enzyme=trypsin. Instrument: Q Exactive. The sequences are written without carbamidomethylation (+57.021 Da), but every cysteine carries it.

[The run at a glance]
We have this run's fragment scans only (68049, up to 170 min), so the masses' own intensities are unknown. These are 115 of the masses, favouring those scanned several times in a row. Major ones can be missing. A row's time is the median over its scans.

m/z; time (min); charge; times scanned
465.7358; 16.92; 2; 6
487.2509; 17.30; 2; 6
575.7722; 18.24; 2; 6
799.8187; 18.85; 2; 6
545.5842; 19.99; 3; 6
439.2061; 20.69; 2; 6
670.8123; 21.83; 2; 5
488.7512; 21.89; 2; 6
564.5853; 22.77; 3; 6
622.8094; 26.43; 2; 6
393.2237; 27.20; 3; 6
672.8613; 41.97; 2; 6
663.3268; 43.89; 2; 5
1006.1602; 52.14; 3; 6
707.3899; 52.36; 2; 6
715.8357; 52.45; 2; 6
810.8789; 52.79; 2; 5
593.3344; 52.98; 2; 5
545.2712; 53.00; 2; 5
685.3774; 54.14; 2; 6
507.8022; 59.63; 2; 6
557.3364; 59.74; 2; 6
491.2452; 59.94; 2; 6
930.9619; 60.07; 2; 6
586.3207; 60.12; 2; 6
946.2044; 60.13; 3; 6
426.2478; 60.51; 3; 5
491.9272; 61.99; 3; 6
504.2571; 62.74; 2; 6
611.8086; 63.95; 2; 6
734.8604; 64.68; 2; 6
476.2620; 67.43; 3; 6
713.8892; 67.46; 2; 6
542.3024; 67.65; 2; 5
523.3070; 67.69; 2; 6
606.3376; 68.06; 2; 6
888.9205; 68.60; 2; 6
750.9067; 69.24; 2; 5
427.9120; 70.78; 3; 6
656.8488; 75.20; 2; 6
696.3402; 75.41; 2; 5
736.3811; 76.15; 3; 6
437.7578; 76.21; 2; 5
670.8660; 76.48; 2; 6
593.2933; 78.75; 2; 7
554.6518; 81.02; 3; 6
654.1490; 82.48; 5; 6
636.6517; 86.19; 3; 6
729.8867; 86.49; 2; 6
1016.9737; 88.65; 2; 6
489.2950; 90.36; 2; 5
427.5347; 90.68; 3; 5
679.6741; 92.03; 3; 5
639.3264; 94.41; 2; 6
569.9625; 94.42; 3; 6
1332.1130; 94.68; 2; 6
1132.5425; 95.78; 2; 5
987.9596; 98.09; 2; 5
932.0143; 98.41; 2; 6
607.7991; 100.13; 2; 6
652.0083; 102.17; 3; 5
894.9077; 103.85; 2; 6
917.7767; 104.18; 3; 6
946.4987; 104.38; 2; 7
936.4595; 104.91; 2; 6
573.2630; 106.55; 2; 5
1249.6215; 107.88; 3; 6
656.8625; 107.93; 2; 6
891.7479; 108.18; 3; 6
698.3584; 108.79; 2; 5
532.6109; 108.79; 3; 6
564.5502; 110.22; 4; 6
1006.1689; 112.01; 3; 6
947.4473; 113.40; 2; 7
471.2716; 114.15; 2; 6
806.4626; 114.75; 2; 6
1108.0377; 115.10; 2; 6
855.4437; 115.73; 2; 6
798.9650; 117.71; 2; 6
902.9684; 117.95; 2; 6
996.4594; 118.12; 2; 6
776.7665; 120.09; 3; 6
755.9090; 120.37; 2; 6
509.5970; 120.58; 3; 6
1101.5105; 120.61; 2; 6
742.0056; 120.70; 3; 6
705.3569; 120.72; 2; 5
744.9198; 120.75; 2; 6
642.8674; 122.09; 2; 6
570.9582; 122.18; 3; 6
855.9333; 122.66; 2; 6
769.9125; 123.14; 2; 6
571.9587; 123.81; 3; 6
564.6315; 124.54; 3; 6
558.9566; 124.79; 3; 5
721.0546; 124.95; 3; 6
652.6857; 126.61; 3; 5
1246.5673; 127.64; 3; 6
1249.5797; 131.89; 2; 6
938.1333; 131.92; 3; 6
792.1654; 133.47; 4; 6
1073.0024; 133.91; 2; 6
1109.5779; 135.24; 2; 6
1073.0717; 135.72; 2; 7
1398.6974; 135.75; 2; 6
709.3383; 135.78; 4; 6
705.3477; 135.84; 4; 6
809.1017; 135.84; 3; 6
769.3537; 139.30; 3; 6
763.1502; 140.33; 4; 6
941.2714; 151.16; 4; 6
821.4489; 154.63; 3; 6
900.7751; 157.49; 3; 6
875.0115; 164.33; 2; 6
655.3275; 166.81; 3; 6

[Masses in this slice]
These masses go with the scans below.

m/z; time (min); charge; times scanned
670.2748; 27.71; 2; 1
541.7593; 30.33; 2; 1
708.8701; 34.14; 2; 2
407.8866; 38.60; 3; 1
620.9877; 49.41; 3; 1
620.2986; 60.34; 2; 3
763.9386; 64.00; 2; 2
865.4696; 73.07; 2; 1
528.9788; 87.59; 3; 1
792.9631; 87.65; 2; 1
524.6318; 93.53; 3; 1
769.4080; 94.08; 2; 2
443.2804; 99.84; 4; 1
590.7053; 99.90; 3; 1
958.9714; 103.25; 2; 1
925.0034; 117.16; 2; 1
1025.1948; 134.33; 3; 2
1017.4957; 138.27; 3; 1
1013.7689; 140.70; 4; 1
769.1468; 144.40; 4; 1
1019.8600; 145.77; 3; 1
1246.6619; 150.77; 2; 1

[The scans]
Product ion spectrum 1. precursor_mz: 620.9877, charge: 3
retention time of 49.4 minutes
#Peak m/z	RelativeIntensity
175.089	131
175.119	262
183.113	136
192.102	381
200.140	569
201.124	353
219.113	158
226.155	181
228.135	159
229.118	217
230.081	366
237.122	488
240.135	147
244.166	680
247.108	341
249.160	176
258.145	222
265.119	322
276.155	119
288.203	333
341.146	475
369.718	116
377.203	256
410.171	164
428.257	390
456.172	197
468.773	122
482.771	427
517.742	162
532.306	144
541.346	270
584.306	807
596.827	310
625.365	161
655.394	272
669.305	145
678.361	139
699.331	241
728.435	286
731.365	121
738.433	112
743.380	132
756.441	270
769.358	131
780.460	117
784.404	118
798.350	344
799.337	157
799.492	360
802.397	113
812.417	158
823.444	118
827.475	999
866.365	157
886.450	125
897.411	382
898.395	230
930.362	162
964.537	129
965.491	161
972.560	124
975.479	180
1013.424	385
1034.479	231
Matched peaks: y2 +EK = 276.155, y3 +T = 377.203, y5 +YE = 669.305, y6 +E = 798.350, y7 +V = 897.411, y8 +H = 1034.479, y8^2+ = 517.742, b4 = 428.257, b5 +I = 541.346, b6 +N = 655.394, b8 +AT = 827.475, b9 +H = 964.537, b9^2+ = 482.771, b10^2+ +V = 532.306, b11^2+ +E = 596.827, b12^2+ +Y = 678.361, y2-H2O = 258.145, b14-H2O^2+ = 784.404
Leading candidate: RGITINATHVEYETEK
Match probability: 0.98
Other contenders: nothing close

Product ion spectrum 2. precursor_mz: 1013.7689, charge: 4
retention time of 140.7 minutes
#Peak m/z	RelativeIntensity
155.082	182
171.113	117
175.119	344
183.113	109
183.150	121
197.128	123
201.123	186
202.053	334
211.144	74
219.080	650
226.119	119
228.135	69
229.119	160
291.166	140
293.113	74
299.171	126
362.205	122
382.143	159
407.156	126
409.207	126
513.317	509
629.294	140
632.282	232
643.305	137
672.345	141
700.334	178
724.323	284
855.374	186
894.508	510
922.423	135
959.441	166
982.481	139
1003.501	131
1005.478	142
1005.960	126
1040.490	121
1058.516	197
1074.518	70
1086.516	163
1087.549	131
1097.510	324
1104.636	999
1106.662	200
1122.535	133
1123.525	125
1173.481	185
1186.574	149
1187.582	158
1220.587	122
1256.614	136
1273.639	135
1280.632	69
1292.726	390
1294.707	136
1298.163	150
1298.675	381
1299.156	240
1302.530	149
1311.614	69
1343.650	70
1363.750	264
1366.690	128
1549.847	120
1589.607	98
Matched peaks: y1 +R = 175.119, y5 = 513.317, y8 +PFH = 894.508, y10 +PI = 1104.636, y12 +ST = 1292.726, y13 +A = 1363.750, y15 +SV = 1549.847, y25^2+ = 1298.163, y26^2+ +H = 1366.690, b11-H2O = 1187.582, int(PGA) = 226.119, int(YEN) = 407.156, y25^2+ 13C = 1298.675
Leading candidate: AMYENVAELIAIHPAANDTTIDFSVASTPIPFHPGALR at M+2
Match probability: 0.25
Other contenders: AMYEN[+0.9840]VAELIAIHPAANDTTIDFSVASTPIPFHPGALR at M+1 (confidence 0.25); AMYENVAELIAIHPAAN[+0.9840]DTTIDFSVASTPIPFHPGALR at M+1 (confidence 0.05); another sequence or form (confidence 0.45)
Deamidation and a 13C precursor both add about 1 Da.

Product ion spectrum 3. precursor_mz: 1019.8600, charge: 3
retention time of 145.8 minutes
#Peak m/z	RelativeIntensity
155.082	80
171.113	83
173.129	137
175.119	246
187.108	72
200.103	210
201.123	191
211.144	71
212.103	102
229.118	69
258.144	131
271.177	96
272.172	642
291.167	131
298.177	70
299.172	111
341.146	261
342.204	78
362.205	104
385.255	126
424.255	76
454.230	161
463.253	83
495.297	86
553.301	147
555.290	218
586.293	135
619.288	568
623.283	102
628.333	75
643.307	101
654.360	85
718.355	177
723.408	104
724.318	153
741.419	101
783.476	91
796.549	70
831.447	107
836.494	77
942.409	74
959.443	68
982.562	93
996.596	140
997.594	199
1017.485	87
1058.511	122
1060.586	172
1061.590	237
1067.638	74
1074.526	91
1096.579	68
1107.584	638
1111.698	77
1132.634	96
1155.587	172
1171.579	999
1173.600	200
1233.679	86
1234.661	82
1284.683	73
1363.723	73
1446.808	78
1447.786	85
Matched peaks: y1 +R = 175.119, y5 = 619.288, y6 +V = 718.355, y7 +I = 831.447, y10 +GGE = 1074.526, y11 +P = 1171.579, y11^2+ = 586.293, b2 +TV = 201.123, b3 +G = 258.144, b7 = 628.333, b8 +L = 741.419, b10 +LQ = 982.562, y5-CH4SO = 555.290, y6-CH4SO = 654.360, y11-CH4SO = 1107.584, b5-H2O = 424.255, b6-H2O = 495.297, b8-H2O = 723.408, b9-H2O = 836.494, a2 = 173.129, int(PGG) = 212.103, int(VAQ) = 299.172, int(PGGE) = 341.146, int(DLL) = 342.204, int(PGGEI) = 454.230, int(PGGEIV) = 553.301
Leading candidate: TVGLAADLLQSMGMSVAQLPGGEIVPAM[+15.9949]ER
Match probability: 0.90
Other contenders: nothing close

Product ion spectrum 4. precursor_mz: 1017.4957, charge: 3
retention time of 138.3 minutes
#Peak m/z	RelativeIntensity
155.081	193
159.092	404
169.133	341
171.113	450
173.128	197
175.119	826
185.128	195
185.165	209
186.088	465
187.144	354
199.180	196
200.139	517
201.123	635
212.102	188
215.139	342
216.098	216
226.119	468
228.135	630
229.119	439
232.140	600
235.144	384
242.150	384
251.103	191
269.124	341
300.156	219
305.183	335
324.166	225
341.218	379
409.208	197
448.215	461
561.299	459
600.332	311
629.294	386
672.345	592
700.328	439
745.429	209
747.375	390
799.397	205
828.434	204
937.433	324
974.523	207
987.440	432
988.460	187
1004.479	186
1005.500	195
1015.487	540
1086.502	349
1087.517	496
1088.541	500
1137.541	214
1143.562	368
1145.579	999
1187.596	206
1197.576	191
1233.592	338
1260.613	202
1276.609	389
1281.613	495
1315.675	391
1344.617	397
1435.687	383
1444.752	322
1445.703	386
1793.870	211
Matched peaks: y1 +R = 175.119, y12^2+ = 629.294, y22^2+ = 1233.592, b10 = 987.440, b12 +GV = 1143.562, y24-H2O^2+ = 1281.613
Leading candidate: NGLALGGEQM[+15.9949]GVTVEYRNPPTGDLADMAR at M+2
Match probability: 0.20
Other contenders: N[+0.9840]GLALGGEQM[+15.9949]GVTVEYRNPPTGDLADMAR at M+1 (confidence 0.05); another sequence or form (confidence 0.75)
Deamidation and a 13C precursor both add about 1 Da.

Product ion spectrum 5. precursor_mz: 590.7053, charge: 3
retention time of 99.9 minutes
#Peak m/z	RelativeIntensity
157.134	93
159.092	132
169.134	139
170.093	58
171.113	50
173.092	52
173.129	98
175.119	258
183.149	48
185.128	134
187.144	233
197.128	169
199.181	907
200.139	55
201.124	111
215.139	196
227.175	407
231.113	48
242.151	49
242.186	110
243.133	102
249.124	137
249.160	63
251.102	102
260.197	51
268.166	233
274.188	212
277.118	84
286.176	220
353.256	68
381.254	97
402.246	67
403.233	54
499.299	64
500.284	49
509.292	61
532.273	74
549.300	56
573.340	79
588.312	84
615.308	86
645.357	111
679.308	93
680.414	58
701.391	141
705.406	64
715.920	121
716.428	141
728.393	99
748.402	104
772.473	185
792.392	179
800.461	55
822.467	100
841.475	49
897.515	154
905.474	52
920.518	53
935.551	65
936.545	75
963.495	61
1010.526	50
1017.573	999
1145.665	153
Matched peaks: y1 +R = 175.119, y2 +V = 274.188, y3 +E = 403.233, y4 +E = 532.273, y5 +L = 645.357, y7 +FK = 920.518, y8 +P = 1017.573, y8^2+ = 509.292, y9 +K = 1145.665, y9^2+ = 573.340, y11^2+ +TI = 680.414, y12^2+ +A = 715.920, y13^2+ +I = 772.473, b2 +LI = 227.175, y8-H2O^2+ = 500.284, a2 = 199.181, int(IA-CO) = 157.134, int(AT) = 173.092, int(IA) = 185.128, int(TI-CO) = 187.144, int(TI-H2O) = 197.128, int(TI) = 215.139, int(IK) = 242.186, int(LE) = 243.133, int(IAT-H2O) = 268.166, int(IAT) = 286.176, y12^2+ 13C = 716.428
Leading candidate: LIIATIKPFKLEEVR
Match probability: 0.99
Other contenders: nothing close

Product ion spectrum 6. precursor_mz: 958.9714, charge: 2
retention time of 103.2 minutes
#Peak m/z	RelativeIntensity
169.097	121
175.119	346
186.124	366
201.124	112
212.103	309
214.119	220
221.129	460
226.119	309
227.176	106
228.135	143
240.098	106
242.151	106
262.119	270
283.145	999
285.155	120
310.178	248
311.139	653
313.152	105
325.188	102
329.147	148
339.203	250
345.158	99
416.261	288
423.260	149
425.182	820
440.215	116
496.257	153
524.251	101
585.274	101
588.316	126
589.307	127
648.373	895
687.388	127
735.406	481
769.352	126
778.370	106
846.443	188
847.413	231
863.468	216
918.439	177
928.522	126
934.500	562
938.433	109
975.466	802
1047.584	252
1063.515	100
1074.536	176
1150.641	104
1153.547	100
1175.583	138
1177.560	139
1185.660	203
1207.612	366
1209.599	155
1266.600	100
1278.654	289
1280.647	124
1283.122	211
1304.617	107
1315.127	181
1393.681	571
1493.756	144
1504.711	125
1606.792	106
Matched peaks: y2 +YK = 310.178, y3 +L = 423.260, y5 +PQ = 648.373, y6 +S = 735.406, y7 +Q = 863.468, y8 +A = 934.500, y9 +L = 1047.584, y10 +C = 1207.612, y11 +A = 1278.654, y12 +D = 1393.681, y14 +GR = 1606.792, b2 +YF = 311.139, y7-NH3 = 846.443, a2 = 283.145, int(QSP) = 313.152, int(PQL) = 339.203, int(ACL) = 345.158
Leading candidate: YFGRDACLAQSPQLYK
Match probability: 0.99
Other contenders: nothing close

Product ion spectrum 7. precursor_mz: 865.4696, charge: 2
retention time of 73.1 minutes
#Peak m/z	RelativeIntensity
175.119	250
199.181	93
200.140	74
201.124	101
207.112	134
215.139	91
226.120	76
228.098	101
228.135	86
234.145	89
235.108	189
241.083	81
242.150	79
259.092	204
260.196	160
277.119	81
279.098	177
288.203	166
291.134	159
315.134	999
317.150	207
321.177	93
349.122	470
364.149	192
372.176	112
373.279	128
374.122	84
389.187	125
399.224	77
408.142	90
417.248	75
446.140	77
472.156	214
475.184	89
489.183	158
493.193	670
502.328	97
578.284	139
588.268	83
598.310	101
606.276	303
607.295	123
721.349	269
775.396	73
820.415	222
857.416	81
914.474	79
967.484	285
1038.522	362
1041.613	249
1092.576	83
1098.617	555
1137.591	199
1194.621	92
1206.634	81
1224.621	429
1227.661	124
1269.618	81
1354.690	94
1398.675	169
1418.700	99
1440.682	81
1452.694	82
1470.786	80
Matched peaks: y1 +R = 175.119, y2 +L = 288.203, y9 = 1098.617, y10 +E = 1227.661, b4 = 389.187, b8-NH3 = 857.416
Leading candidate: AVSMIEKDELEVPLR at M+1
Match probability: 0.55
Other contenders: another sequence or form (confidence 0.45)

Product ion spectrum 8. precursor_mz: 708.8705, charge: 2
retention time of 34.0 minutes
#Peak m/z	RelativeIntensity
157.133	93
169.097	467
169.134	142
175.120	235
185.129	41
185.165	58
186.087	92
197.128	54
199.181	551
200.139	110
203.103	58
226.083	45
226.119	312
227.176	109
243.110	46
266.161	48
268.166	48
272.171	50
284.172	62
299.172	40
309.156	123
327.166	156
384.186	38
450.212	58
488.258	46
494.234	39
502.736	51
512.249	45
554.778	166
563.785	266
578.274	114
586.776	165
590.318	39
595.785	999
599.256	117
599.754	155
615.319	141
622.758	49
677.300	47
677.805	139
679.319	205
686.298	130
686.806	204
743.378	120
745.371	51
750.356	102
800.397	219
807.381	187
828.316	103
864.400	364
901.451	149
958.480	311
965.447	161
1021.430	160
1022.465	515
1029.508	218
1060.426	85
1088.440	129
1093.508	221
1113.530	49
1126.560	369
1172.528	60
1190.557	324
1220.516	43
Matched peaks: y1 +R = 175.120, y3 +QM[+15.9949] = 450.212, y4 +Q = 578.274, y5 +T = 679.319, y6 +A = 750.356, y7 +G = 807.381, y8 +G = 864.400, y9 +T = 965.447, y10 +G = 1022.465, y11 +A = 1093.508, y12 +P = 1190.557, y12^2+ = 595.785, b2 +LI = 227.176, y5-CH4SO = 615.319, y7-CH4SO = 743.378, y8-CH4SO = 800.397, y9-CH4SO = 901.451, y10-H2O^2+ = 502.736, y11-CH4SO = 1029.508, y12-CH4SO = 1126.560, y12-CH4SO^2+ = 563.785, y12-H2O^2+ = 586.776, a2 = 199.181, int(PA) = 169.097, int(GGA) = 186.087, int(PAG) = 226.119, int(PAGT) = 327.166, int(PAGTG) = 384.186
Leading candidate: LIPAGTGGATQQM[+15.9949]R
Match probability: 0.99
Other contenders: nothing close

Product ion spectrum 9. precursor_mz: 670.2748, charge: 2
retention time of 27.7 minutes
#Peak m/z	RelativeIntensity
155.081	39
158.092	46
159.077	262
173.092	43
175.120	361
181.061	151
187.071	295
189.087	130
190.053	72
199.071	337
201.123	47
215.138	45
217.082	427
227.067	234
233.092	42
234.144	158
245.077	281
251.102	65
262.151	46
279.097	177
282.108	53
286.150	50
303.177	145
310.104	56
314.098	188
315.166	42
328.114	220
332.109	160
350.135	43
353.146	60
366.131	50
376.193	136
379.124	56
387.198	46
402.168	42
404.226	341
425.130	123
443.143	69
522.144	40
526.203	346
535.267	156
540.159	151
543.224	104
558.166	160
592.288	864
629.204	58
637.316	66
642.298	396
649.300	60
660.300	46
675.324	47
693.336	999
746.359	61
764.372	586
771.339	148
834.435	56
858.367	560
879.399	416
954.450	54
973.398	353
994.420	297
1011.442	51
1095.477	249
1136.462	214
Matched peaks: y1 +R = 175.120, y2 +Q = 303.177, y3 +T = 404.226, y4 +M = 535.267, y5 +G = 592.288, y6 +T = 693.336, y7 +A = 764.372, y8 +D = 879.399, y9 +D = 994.420, y10 +T = 1095.477, b2 +ED = 245.077, y1-NH3 = 158.092, y2-NH3 = 286.150, y3-NH3 = 387.198, y6-H2O = 675.324, y7-H2O = 746.359, b2-H2O = 227.067, b3-H2O = 328.114, b4-H2O = 443.143, b5-H2O = 558.166, b6-H2O = 629.204, a2 = 217.082, int(AT-H2O) = 155.081, int(TG) = 159.077, int(AT) = 173.092, int(DA) = 187.071, int(DTD-H2O) = 314.098, int(DTD) = 332.109
Leading candidate: EDTDDATGMTQR
Match probability: 0.99
Other contenders: nothing close

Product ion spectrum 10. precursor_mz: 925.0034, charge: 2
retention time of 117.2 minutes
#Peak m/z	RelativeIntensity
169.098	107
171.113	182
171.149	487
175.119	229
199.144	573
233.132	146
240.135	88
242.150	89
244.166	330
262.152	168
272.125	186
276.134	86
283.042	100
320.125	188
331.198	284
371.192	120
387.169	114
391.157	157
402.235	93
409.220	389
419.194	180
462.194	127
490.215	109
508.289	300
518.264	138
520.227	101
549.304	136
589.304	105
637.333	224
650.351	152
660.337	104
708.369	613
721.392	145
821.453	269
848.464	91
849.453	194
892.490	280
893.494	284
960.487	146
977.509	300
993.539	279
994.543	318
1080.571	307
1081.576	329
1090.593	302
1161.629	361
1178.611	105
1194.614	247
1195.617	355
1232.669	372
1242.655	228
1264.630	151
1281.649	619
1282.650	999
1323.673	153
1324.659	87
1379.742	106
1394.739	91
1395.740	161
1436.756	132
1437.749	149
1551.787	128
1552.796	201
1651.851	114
Matched peaks: y2 +PK = 244.166, y3 +S = 331.198, y4 +A = 402.235, y5 +F = 549.304, y6 +T = 650.351, y7 +A = 721.392, y8 +Q = 849.453, y9 +Q = 977.509, y10 +L = 1090.593, y11 +A = 1161.629, y12 +A = 1232.669, y13 +F = 1379.742, y14 +G = 1436.756, y15 +D = 1551.787, b2 +VV = 199.144, y9-NH3 = 960.487, a2 = 171.149, int(VDG) = 272.125, int(GFA) = 276.134, int(DGF) = 320.125, int(VVDG) = 371.192, int(VDGF) = 419.194, y14 13C = 1437.749, y15 13C = 1552.796
Leading candidate: VVVDGFAALQQATFASPK
Match probability: 0.99
Other contenders: nothing close

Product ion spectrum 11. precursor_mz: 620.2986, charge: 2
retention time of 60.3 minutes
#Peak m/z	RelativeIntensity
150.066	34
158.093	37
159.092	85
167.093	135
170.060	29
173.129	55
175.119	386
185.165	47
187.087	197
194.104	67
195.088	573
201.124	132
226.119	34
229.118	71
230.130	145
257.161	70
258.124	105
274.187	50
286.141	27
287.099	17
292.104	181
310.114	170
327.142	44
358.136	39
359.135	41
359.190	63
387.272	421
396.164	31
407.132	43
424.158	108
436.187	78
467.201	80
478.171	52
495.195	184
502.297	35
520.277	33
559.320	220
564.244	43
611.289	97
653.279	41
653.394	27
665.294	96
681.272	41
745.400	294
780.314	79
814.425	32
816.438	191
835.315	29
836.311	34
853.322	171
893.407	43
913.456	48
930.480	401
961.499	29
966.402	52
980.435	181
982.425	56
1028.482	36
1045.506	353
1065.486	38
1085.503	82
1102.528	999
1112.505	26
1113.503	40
Matched peaks: y1 +R = 175.119, y2 +V = 274.187, y3 +I = 387.272, y4 +D = 502.297, y5 +G = 559.320, y6 +W = 745.400, y7 +A = 816.438, y8 +N = 930.480, y9 +D = 1045.506, y10 +G = 1102.528, b2 +HG = 195.088, b3 +D = 310.114, b4 +N = 424.158, b5 +A = 495.195, b6 +W = 681.272, b8 +GD = 853.322, b9 +I = 966.402, y1-NH3 = 158.093, y2-NH3 = 257.161, y8-NH3 = 913.456, y9-NH3 = 1028.482, y10-NH3 = 1085.503, b3-H2O = 292.104, b4-NH3 = 407.132, b5-NH3 = 478.171, b8-H2O = 835.315, a2 = 167.093, a4 = 396.164, a5 = 467.201, a6 = 653.279, precursor-H2O^2+ = 611.289, int(DI-CO) = 201.124, int(DI) = 229.118, int(AW-CO) = 230.130, int(AW) = 258.124, int(GDI) = 286.141, int(GDN) = 287.099, int(GDNA) = 358.136, int(WGD) = 359.135, imm(W) = 159.092
Leading candidate: HGDNAWGDIVR
Match probability: 0.99
Other contenders: nothing close

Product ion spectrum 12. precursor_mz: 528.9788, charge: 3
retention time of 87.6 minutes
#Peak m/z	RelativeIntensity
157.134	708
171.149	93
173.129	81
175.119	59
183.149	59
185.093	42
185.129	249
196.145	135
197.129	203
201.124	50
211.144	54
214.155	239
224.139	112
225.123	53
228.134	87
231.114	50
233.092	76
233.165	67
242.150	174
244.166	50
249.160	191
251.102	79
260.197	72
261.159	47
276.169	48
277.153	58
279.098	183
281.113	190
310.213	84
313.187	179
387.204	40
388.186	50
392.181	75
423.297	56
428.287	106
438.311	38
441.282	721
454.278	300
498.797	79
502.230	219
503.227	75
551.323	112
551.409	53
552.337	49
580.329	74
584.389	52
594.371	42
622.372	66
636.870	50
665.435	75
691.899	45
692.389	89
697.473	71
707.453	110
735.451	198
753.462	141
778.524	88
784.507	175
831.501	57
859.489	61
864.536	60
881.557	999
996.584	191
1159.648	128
Matched peaks: y2 +LK = 260.197, y4 +PA = 428.287, y5 +R = 584.389, y6 +L = 697.473, y7 +S = 784.507, y8 +P = 881.557, y8^2+ = 441.282, y9 +D = 996.584, y9^2+ = 498.797, y10 +Y = 1159.648, y10^2+ = 580.329, y11^2+ +L = 636.870, b2 +AL = 185.129, b3 +Q = 313.187, y8-NH3 = 864.536, y12-H2O^2+ = 691.899, y12-NH3^2+ = 692.389, a2 = 157.134, int(SL-CO) = 173.129, int(PS) = 185.093, int(SL) = 201.124, int(LQ-CO) = 214.155, int(LQ) = 242.150, int(LY-CO) = 249.160, int(YD-CO) = 251.102, int(LY) = 277.153, int(YD) = 279.098, int(LYD) = 392.181, int(PSLR) = 454.278, int(PSLRPA) = 622.372
Leading candidate: ALQLYDPSLRPALK
Match probability: 0.99
Other contenders: nothing close

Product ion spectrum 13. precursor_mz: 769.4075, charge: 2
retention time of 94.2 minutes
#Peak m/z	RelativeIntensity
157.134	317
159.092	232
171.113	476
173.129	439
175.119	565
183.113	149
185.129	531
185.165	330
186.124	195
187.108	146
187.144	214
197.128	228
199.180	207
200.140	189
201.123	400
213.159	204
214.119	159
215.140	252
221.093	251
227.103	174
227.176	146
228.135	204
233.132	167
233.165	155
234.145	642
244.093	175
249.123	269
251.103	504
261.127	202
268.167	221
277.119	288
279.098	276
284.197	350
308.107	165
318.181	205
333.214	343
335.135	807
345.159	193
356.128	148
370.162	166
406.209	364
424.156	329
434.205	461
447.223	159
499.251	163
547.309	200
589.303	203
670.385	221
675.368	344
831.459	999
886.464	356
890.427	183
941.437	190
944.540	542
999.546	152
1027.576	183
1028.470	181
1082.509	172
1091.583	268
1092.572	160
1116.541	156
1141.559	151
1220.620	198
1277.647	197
Matched peaks: y2 +SK = 234.145, y3 +V = 333.214, y5 +DV = 547.309, y6 +Q = 675.368, y8 +GV = 831.459, y9 +L = 944.540, y10 +M[+15.9949] = 1091.583, y11 +E = 1220.620, b2 +AV = 171.113, b3 +F = 318.181, b4 +E = 447.223, y10-CH4SO = 1027.576, int(FEM[+15.9949]) = 424.156
Leading candidate: AVFEM[+15.9949]LGVQDVVSK
Match probability: 0.99
Other contenders: nothing close

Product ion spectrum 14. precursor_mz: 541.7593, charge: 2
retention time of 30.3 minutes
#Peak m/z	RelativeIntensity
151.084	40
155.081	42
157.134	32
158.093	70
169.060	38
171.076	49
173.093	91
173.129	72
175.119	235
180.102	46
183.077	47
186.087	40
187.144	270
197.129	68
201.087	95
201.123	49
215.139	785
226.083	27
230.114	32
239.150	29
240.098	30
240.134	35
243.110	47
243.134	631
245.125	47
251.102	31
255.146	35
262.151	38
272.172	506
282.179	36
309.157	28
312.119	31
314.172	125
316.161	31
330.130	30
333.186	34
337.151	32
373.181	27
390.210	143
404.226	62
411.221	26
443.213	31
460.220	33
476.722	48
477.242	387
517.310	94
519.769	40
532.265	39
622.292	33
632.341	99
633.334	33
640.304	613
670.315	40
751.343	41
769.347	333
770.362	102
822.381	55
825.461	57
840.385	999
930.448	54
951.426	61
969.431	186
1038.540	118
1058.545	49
Matched peaks: y1 +R = 175.119, y2 +S = 262.151, y3 +A = 333.186, y4 +G = 390.210, y5 +S = 477.242, y6 +Y = 640.304, y7 +E = 769.347, y8 +A = 840.385, y9 +E = 969.431, b2 +LE = 243.134, b3 +A = 314.172, b4 +E = 443.213, y1-NH3 = 158.093, y2-NH3 = 245.125, y3-NH3 = 316.161, y4-NH3 = 373.181, y5-NH3 = 460.220, y6-H2O = 622.292, y7-H2O = 751.343, y8-H2O = 822.381, y9-H2O = 951.426, a2 = 215.139, int(EA-CO) = 173.093, int(EA-H2O) = 183.077, int(EA) = 201.087, int(YS) = 251.102, int(EAE-H2O) = 312.119, int(EAE) = 330.130
Leading candidate: LEAEYSGASR
Match probability: 0.99
Other contenders: nothing close

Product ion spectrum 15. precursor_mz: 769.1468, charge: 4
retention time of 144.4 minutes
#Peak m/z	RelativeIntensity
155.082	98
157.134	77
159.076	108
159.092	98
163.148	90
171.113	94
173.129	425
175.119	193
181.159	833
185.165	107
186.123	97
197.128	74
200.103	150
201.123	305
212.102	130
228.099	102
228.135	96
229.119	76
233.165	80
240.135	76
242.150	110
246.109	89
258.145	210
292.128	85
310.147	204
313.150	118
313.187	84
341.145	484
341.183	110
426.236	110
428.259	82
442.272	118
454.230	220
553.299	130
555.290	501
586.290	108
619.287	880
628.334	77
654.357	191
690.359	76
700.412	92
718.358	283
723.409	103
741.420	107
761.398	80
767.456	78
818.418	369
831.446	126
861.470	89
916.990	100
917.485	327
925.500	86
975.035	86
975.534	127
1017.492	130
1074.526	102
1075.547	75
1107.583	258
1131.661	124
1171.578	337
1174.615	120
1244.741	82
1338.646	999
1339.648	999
Matched peaks: y1 +R = 175.119, y5 = 619.287, y5^2+ = 310.147, y6 +V = 718.358, y7 +I = 831.446, y10 +GGE = 1074.526, y11 +P = 1171.578, y11^2+ = 586.290, b2 +TV = 201.123, b3 +G = 258.145, b5 +LA = 442.272, b7 +AD = 628.334, b8 +L = 741.420, y5-CH4SO = 555.290, y6-CH4SO = 654.357, y11-CH4SO = 1107.583, b3-H2O = 240.135, b8-H2O = 723.409, a2 = 173.129, int(PGG) = 212.102, int(GLA) = 242.150, int(AQL) = 313.187, int(PGGE) = 341.145, int(PGGEI) = 454.230, int(PGGEIV) = 553.299
Leading candidate: TVGLAADLLQSM[+15.9949]GMSVAQLPGGEIVPAM[+15.9949]ER
Match probability: 0.50
Other contenders: TVGLAADLLQSMGM[+15.9949]SVAQLPGGEIVPAM[+15.9949]ER (confidence 0.40)
Same sequence; the site is what is uncertain.

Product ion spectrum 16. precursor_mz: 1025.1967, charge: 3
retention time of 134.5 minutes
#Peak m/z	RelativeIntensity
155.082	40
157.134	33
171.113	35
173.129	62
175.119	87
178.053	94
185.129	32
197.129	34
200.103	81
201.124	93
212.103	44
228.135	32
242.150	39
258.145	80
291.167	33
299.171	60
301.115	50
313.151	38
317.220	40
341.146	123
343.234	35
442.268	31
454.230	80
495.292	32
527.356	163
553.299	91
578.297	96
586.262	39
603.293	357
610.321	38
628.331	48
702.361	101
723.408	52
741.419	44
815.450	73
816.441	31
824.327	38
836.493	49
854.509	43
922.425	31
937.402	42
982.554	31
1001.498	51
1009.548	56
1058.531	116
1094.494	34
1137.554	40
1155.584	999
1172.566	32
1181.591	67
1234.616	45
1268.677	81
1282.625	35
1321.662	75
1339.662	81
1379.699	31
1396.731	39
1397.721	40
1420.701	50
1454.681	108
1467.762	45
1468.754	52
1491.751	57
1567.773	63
Against scan 3, this peptide measures about 16.01 Da heavier. Shared peaks include scan 3's b2, b3, b7, b8, b10 and y1.
Matched peaks: y1 +R = 175.119, y5 = 603.293, y6 +V = 702.361, y7 +I = 815.450, y9 +GE = 1001.498, y10 +G = 1058.531, y11 +P = 1155.584, y11^2+ = 578.297, y12 +L = 1268.677, y13 +Q = 1396.731, y14 +A = 1467.762, b2 +TV = 201.124, b3 +G = 258.145, b5 +LA = 442.268, b7 +AD = 628.331, b8 +L = 741.419, b9 +L = 854.509, b10 +Q = 982.554, b14 = 1420.701, y5-NH3 = 586.262, y13-NH3 = 1379.699, b6-H2O = 495.292, b7-H2O = 610.321, b8-H2O = 723.408, b9-H2O = 836.493, a2 = 173.129, int(PG) = 155.082, int(LA-CO) = 157.134, int(GL) = 171.113, int(LA) = 185.129, int(VP) = 197.129, int(AQ) = 200.103, int(PGG) = 212.103, int(LQ) = 242.150, int(VAQ) = 299.171, int(PGGE) = 341.146, int(PGGEI) = 454.230, int(PGGEIV) = 553.299, y14 13C = 1468.754
Leading candidate: TVGLAADLLQSM[+15.9949]GM[+15.9949]SVAQLPGGEIVPAMER
Match probability: 0.99
Other contenders: nothing close

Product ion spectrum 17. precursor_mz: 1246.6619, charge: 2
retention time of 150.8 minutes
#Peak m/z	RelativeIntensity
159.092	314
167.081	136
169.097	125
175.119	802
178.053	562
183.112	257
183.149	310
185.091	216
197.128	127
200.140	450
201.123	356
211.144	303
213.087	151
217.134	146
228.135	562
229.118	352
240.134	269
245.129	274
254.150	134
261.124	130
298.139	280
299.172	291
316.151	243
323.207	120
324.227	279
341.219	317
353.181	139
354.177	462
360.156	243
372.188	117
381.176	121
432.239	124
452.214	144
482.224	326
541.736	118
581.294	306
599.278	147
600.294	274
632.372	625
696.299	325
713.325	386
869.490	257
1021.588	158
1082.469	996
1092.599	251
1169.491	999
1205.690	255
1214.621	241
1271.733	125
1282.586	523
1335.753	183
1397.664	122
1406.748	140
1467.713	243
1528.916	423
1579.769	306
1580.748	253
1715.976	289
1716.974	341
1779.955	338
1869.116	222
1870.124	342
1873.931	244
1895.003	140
Matched peaks: y4 = 432.239, y13 = 1335.753, y14 +A = 1406.748, y17 +PYL = 1779.955, b2 +FP = 245.129, b3 +D = 360.156, b6 +PAA = 599.278, b7 +N = 713.325, y13-CH4SO = 1271.733, y17-CH4SO = 1715.976, b7-NH3 = 696.299, b18-NH3 = 1873.931, a2 = 217.134, y17-CH4SO 13C = 1716.974
Leading candidate: FPDPAANPYLAFAALLM[+15.9949]AGLDGIK
Match probability: 0.50
Other contenders: another sequence or form (confidence 0.50)

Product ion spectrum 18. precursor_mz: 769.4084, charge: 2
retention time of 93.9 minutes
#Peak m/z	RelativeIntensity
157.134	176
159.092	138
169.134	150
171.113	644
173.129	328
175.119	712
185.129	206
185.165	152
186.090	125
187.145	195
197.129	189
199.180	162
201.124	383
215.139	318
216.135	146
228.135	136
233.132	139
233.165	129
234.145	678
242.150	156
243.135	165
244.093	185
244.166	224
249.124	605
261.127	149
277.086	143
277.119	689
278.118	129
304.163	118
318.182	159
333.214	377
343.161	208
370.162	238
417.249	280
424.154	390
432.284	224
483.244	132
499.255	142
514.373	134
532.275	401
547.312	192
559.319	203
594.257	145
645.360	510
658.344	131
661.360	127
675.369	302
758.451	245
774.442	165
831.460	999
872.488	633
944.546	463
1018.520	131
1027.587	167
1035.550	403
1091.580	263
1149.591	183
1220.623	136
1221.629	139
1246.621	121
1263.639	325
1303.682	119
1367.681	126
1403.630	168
The same precursor as scan 13 and at about the same time. Recurring here: that scan's y2, y3, y5, y6, y8, y9, y10 and y11.
Matched peaks: y2 +SK = 234.145, y3 +V = 333.214, y4 +V = 432.284, y5 +D = 547.312, y6 +Q = 675.369, y7 +V = 774.442, y8 +G = 831.460, y9 +L = 944.546, y10 +M[+15.9949] = 1091.580, y11 +E = 1220.623, y12 +F = 1367.681, b2 +AV = 171.113, b3 +F = 318.182, b5 +EM[+15.9949] = 594.257, y2-H2O = 216.135, y6-NH3 = 658.344, y10-CH4SO = 1027.587, int(VQD) = 343.161, int(FEM[+15.9949]) = 424.154, y11 13C = 1221.629
Leading candidate: AVFEM[+15.9949]LGVQDVVSK
Match probability: 0.99
Other contenders: nothing close

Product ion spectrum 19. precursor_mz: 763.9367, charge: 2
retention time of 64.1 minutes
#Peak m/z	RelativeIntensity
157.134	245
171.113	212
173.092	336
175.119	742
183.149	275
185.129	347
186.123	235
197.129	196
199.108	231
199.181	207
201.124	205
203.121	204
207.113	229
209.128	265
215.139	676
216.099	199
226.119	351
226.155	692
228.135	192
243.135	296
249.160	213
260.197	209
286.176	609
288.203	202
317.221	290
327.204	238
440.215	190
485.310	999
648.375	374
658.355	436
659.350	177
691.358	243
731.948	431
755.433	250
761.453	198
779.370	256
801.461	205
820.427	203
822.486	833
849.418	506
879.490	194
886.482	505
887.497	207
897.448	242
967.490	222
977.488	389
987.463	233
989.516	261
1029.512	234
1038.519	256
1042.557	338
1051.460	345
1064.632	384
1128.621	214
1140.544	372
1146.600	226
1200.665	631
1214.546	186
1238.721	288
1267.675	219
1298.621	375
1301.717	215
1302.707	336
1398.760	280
Matched peaks: y2 +LK = 260.197, y3 +G = 317.221, y5 +PA = 485.310, y6 +Y = 648.375, y7 +I = 761.453, y11 = 1200.665, y12 +T = 1301.717, y13 +P = 1398.760, b2 +KP = 226.155, b3 +T = 327.204, b8 = 879.490, b9 +Y = 1042.557, b12 +PAG = 1267.675, b2-NH3 = 209.128, precursor-NH3^2+ = 755.433, int(PAG) = 226.119, int(PENV) = 440.215
Leading candidate: KPTPENVIYPAGLK
Match probability: 0.99
Other contenders: nothing close

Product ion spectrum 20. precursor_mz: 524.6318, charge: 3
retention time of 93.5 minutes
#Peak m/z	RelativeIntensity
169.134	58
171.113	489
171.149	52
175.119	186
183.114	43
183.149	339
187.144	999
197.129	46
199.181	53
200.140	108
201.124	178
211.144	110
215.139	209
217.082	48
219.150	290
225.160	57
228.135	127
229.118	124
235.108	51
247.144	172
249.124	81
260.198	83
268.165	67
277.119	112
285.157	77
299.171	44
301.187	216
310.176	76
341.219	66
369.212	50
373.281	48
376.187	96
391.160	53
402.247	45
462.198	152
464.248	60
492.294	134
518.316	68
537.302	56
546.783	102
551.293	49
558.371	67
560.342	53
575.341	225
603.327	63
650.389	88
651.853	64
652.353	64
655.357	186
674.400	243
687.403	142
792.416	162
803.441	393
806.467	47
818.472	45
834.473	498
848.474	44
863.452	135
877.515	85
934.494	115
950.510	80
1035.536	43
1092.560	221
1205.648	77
Matched peaks: y1 +R = 175.119, y4 +GFL = 492.294, y5 +Y = 655.357, y6 +H = 792.416, y7 +A = 863.452, y8 +A = 934.494, y9 +T = 1035.536, y10 +G = 1092.560, y10^2+ = 546.783, y11 +L = 1205.648, y11^2+ = 603.327, y12^2+ +P = 651.853, b2 +VA = 171.113, int(AVP) = 268.165, int(PLGT) = 369.212, y12^2+ 13C = 652.353
Leading candidate: VAVPLGTAAHYGFLR
Match probability: 0.99
Other contenders: nothing close

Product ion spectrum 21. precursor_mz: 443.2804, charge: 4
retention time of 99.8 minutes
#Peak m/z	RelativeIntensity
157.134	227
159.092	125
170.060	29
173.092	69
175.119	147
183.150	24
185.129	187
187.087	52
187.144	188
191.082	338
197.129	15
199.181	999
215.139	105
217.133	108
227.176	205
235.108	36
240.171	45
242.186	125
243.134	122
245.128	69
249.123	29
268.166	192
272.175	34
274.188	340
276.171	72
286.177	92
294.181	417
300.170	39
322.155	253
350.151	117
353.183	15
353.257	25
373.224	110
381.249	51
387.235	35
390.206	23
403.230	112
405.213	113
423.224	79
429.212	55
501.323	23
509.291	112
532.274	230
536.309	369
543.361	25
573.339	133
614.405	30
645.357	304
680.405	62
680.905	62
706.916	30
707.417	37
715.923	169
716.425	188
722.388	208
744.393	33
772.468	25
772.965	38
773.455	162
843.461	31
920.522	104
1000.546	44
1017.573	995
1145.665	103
The same neutral mass as scan 5, in a different charge state and at about the same time. The peaks in common include that scan's y7, y8, y8^2+, y9, y9^2+, y11^2+, y12^2+ and y13^2+.
Matched peaks: y1 +R = 175.119, y2 +V = 274.188, y3 +E = 403.230, y4 +E = 532.274, y5 +L = 645.357, y6 +K = 773.455, y7 +F = 920.522, y8 +P = 1017.573, y8^2+ = 509.291, y9 +K = 1145.665, y9^2+ = 573.339, y11^2+ +TI = 680.405, y12^2+ +A = 715.923, y13^2+ +I = 772.468, b2 +LI = 227.176, y8-NH3 = 1000.546, y12-H2O^2+ = 706.916, y12-NH3^2+ = 707.417, a2 = 199.181, int(IA-CO) = 157.134, int(AT) = 173.092, int(IA) = 185.129, int(TI-CO) = 187.144, int(TI-H2O) = 197.129, int(TI) = 215.139, int(PF-CO) = 217.133, int(IK) = 242.186, int(LE) = 243.134, int(PF) = 245.128, int(IAT-H2O) = 268.166, int(FK) = 276.171, int(IAT) = 286.177, int(KPF) = 373.224, int(PFKLEE) = 744.393, y11^2+ 13C = 680.905, y12^2+ 13C = 716.425, y13^2+ 13C = 772.965
Leading candidate: LIIATIKPFKLEEVR
Match probability: 0.99
Other contenders: nothing close

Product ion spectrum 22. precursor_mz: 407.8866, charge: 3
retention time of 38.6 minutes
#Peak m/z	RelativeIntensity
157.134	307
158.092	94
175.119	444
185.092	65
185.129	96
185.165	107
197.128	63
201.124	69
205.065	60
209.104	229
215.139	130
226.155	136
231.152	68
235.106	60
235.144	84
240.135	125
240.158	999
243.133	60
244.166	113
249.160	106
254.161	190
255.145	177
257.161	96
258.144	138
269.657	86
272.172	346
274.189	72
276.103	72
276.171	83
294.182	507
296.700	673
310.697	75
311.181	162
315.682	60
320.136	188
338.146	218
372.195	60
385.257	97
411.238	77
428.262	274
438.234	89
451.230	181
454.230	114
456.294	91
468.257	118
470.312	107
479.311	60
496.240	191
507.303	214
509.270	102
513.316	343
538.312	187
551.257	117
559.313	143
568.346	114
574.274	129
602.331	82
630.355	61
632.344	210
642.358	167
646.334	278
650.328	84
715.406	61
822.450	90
Matched peaks: y1 +R = 175.119, y2 +P = 272.172, y3 +I = 385.257, y4 +A = 456.294, y5 +G = 513.316, y5^2+ = 257.161, y6 +E = 642.358, b2 +HA = 209.104, b3 +E = 338.146, b4 +L = 451.230, y1-NH3 = 158.092, y2-H2O = 254.161, y2-NH3 = 255.145, b3-H2O = 320.136
Leading candidate: HAELQEGAIPR at M+1
Match probability: 0.98
Other contenders: nothing close

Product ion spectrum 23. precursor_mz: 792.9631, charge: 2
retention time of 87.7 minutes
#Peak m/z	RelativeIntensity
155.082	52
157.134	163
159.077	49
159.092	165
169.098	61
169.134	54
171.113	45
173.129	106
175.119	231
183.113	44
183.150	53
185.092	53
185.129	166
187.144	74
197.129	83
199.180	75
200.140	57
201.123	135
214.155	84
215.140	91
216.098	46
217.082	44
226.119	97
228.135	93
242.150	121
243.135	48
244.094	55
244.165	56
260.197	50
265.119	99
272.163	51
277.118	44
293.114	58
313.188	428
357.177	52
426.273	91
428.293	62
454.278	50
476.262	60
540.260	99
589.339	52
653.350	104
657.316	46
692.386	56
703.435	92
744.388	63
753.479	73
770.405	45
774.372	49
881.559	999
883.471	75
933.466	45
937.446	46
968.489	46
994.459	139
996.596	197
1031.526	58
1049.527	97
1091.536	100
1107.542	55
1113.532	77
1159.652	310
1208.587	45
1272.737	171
The same neutral mass as scan 12, at another charge and at about the same time. Recurring here: that scan's b2, b3, y2, y4, y8, y9 and y10.
Matched peaks: y2 +LK = 260.197, y4 +PA = 428.293, y8 = 881.559, y9 +D = 996.596, y10 +Y = 1159.652, y11 +L = 1272.737, b2 +AL = 185.129, b3 +Q = 313.188, b4 +L = 426.273, b5 +Y = 589.339, y12-NH3^2+ = 692.386, a2 = 157.134, int(PA) = 169.098, int(SL-CO) = 173.129, int(SL-H2O) = 183.113, int(PS) = 185.092, int(SL) = 201.123, int(LQ-CO) = 214.155, int(LQ) = 242.150, int(PSLR) = 454.278
Leading candidate: ALQLYDPSLRPALK
Match probability: 0.99
Other contenders: nothing close

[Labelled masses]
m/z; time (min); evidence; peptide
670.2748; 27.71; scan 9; EDTDDATGMTQR
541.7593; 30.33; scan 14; LEAEYSGASR
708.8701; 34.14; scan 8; LIPAGTGGATQQM[+15.9949]R
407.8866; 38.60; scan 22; HAELQEGAIPR at M+1
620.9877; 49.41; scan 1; RGITINATHVEYETEK
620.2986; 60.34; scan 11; HGDNAWGDIVR
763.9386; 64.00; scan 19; KPTPENVIYPAGLK
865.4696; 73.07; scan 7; AVSMIEKDELEVPLR at M+1 (uncertain)
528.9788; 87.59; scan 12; ALQLYDPSLRPALK
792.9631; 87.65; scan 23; ALQLYDPSLRPALK
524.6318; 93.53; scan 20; VAVPLGTAAHYGFLR
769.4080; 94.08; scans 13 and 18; AVFEM[+15.9949]LGVQDVVSK
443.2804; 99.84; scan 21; LIIATIKPFKLEEVR
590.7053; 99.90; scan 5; LIIATIKPFKLEEVR
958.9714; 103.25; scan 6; YFGRDACLAQSPQLYK
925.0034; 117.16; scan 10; VVVDGFAALQQATFASPK
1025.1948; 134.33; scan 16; TVGLAADLLQSM[+15.9949]GM[+15.9949]SVAQLPGGEIVPAMER
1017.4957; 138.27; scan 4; NGLALGGEQM[+15.9949]GVTVEYRNPPTGDLADMAR at M+2 (only a guess)
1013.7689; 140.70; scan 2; AMYENVAELIAIHPAANDTTIDFSVASTPIPFHPGALR at M+2 (only a guess)
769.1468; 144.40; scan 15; TVGLAADLLQSM[+15.9949]GMSVAQLPGGEIVPAM[+15.9949]ER (site uncertain)
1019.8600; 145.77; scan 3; TVGLAADLLQSMGMSVAQLPGGEIVPAM[+15.9949]ER
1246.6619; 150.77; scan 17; FPDPAANPYLAFAALLM[+15.9949]AGLDGIK (uncertain)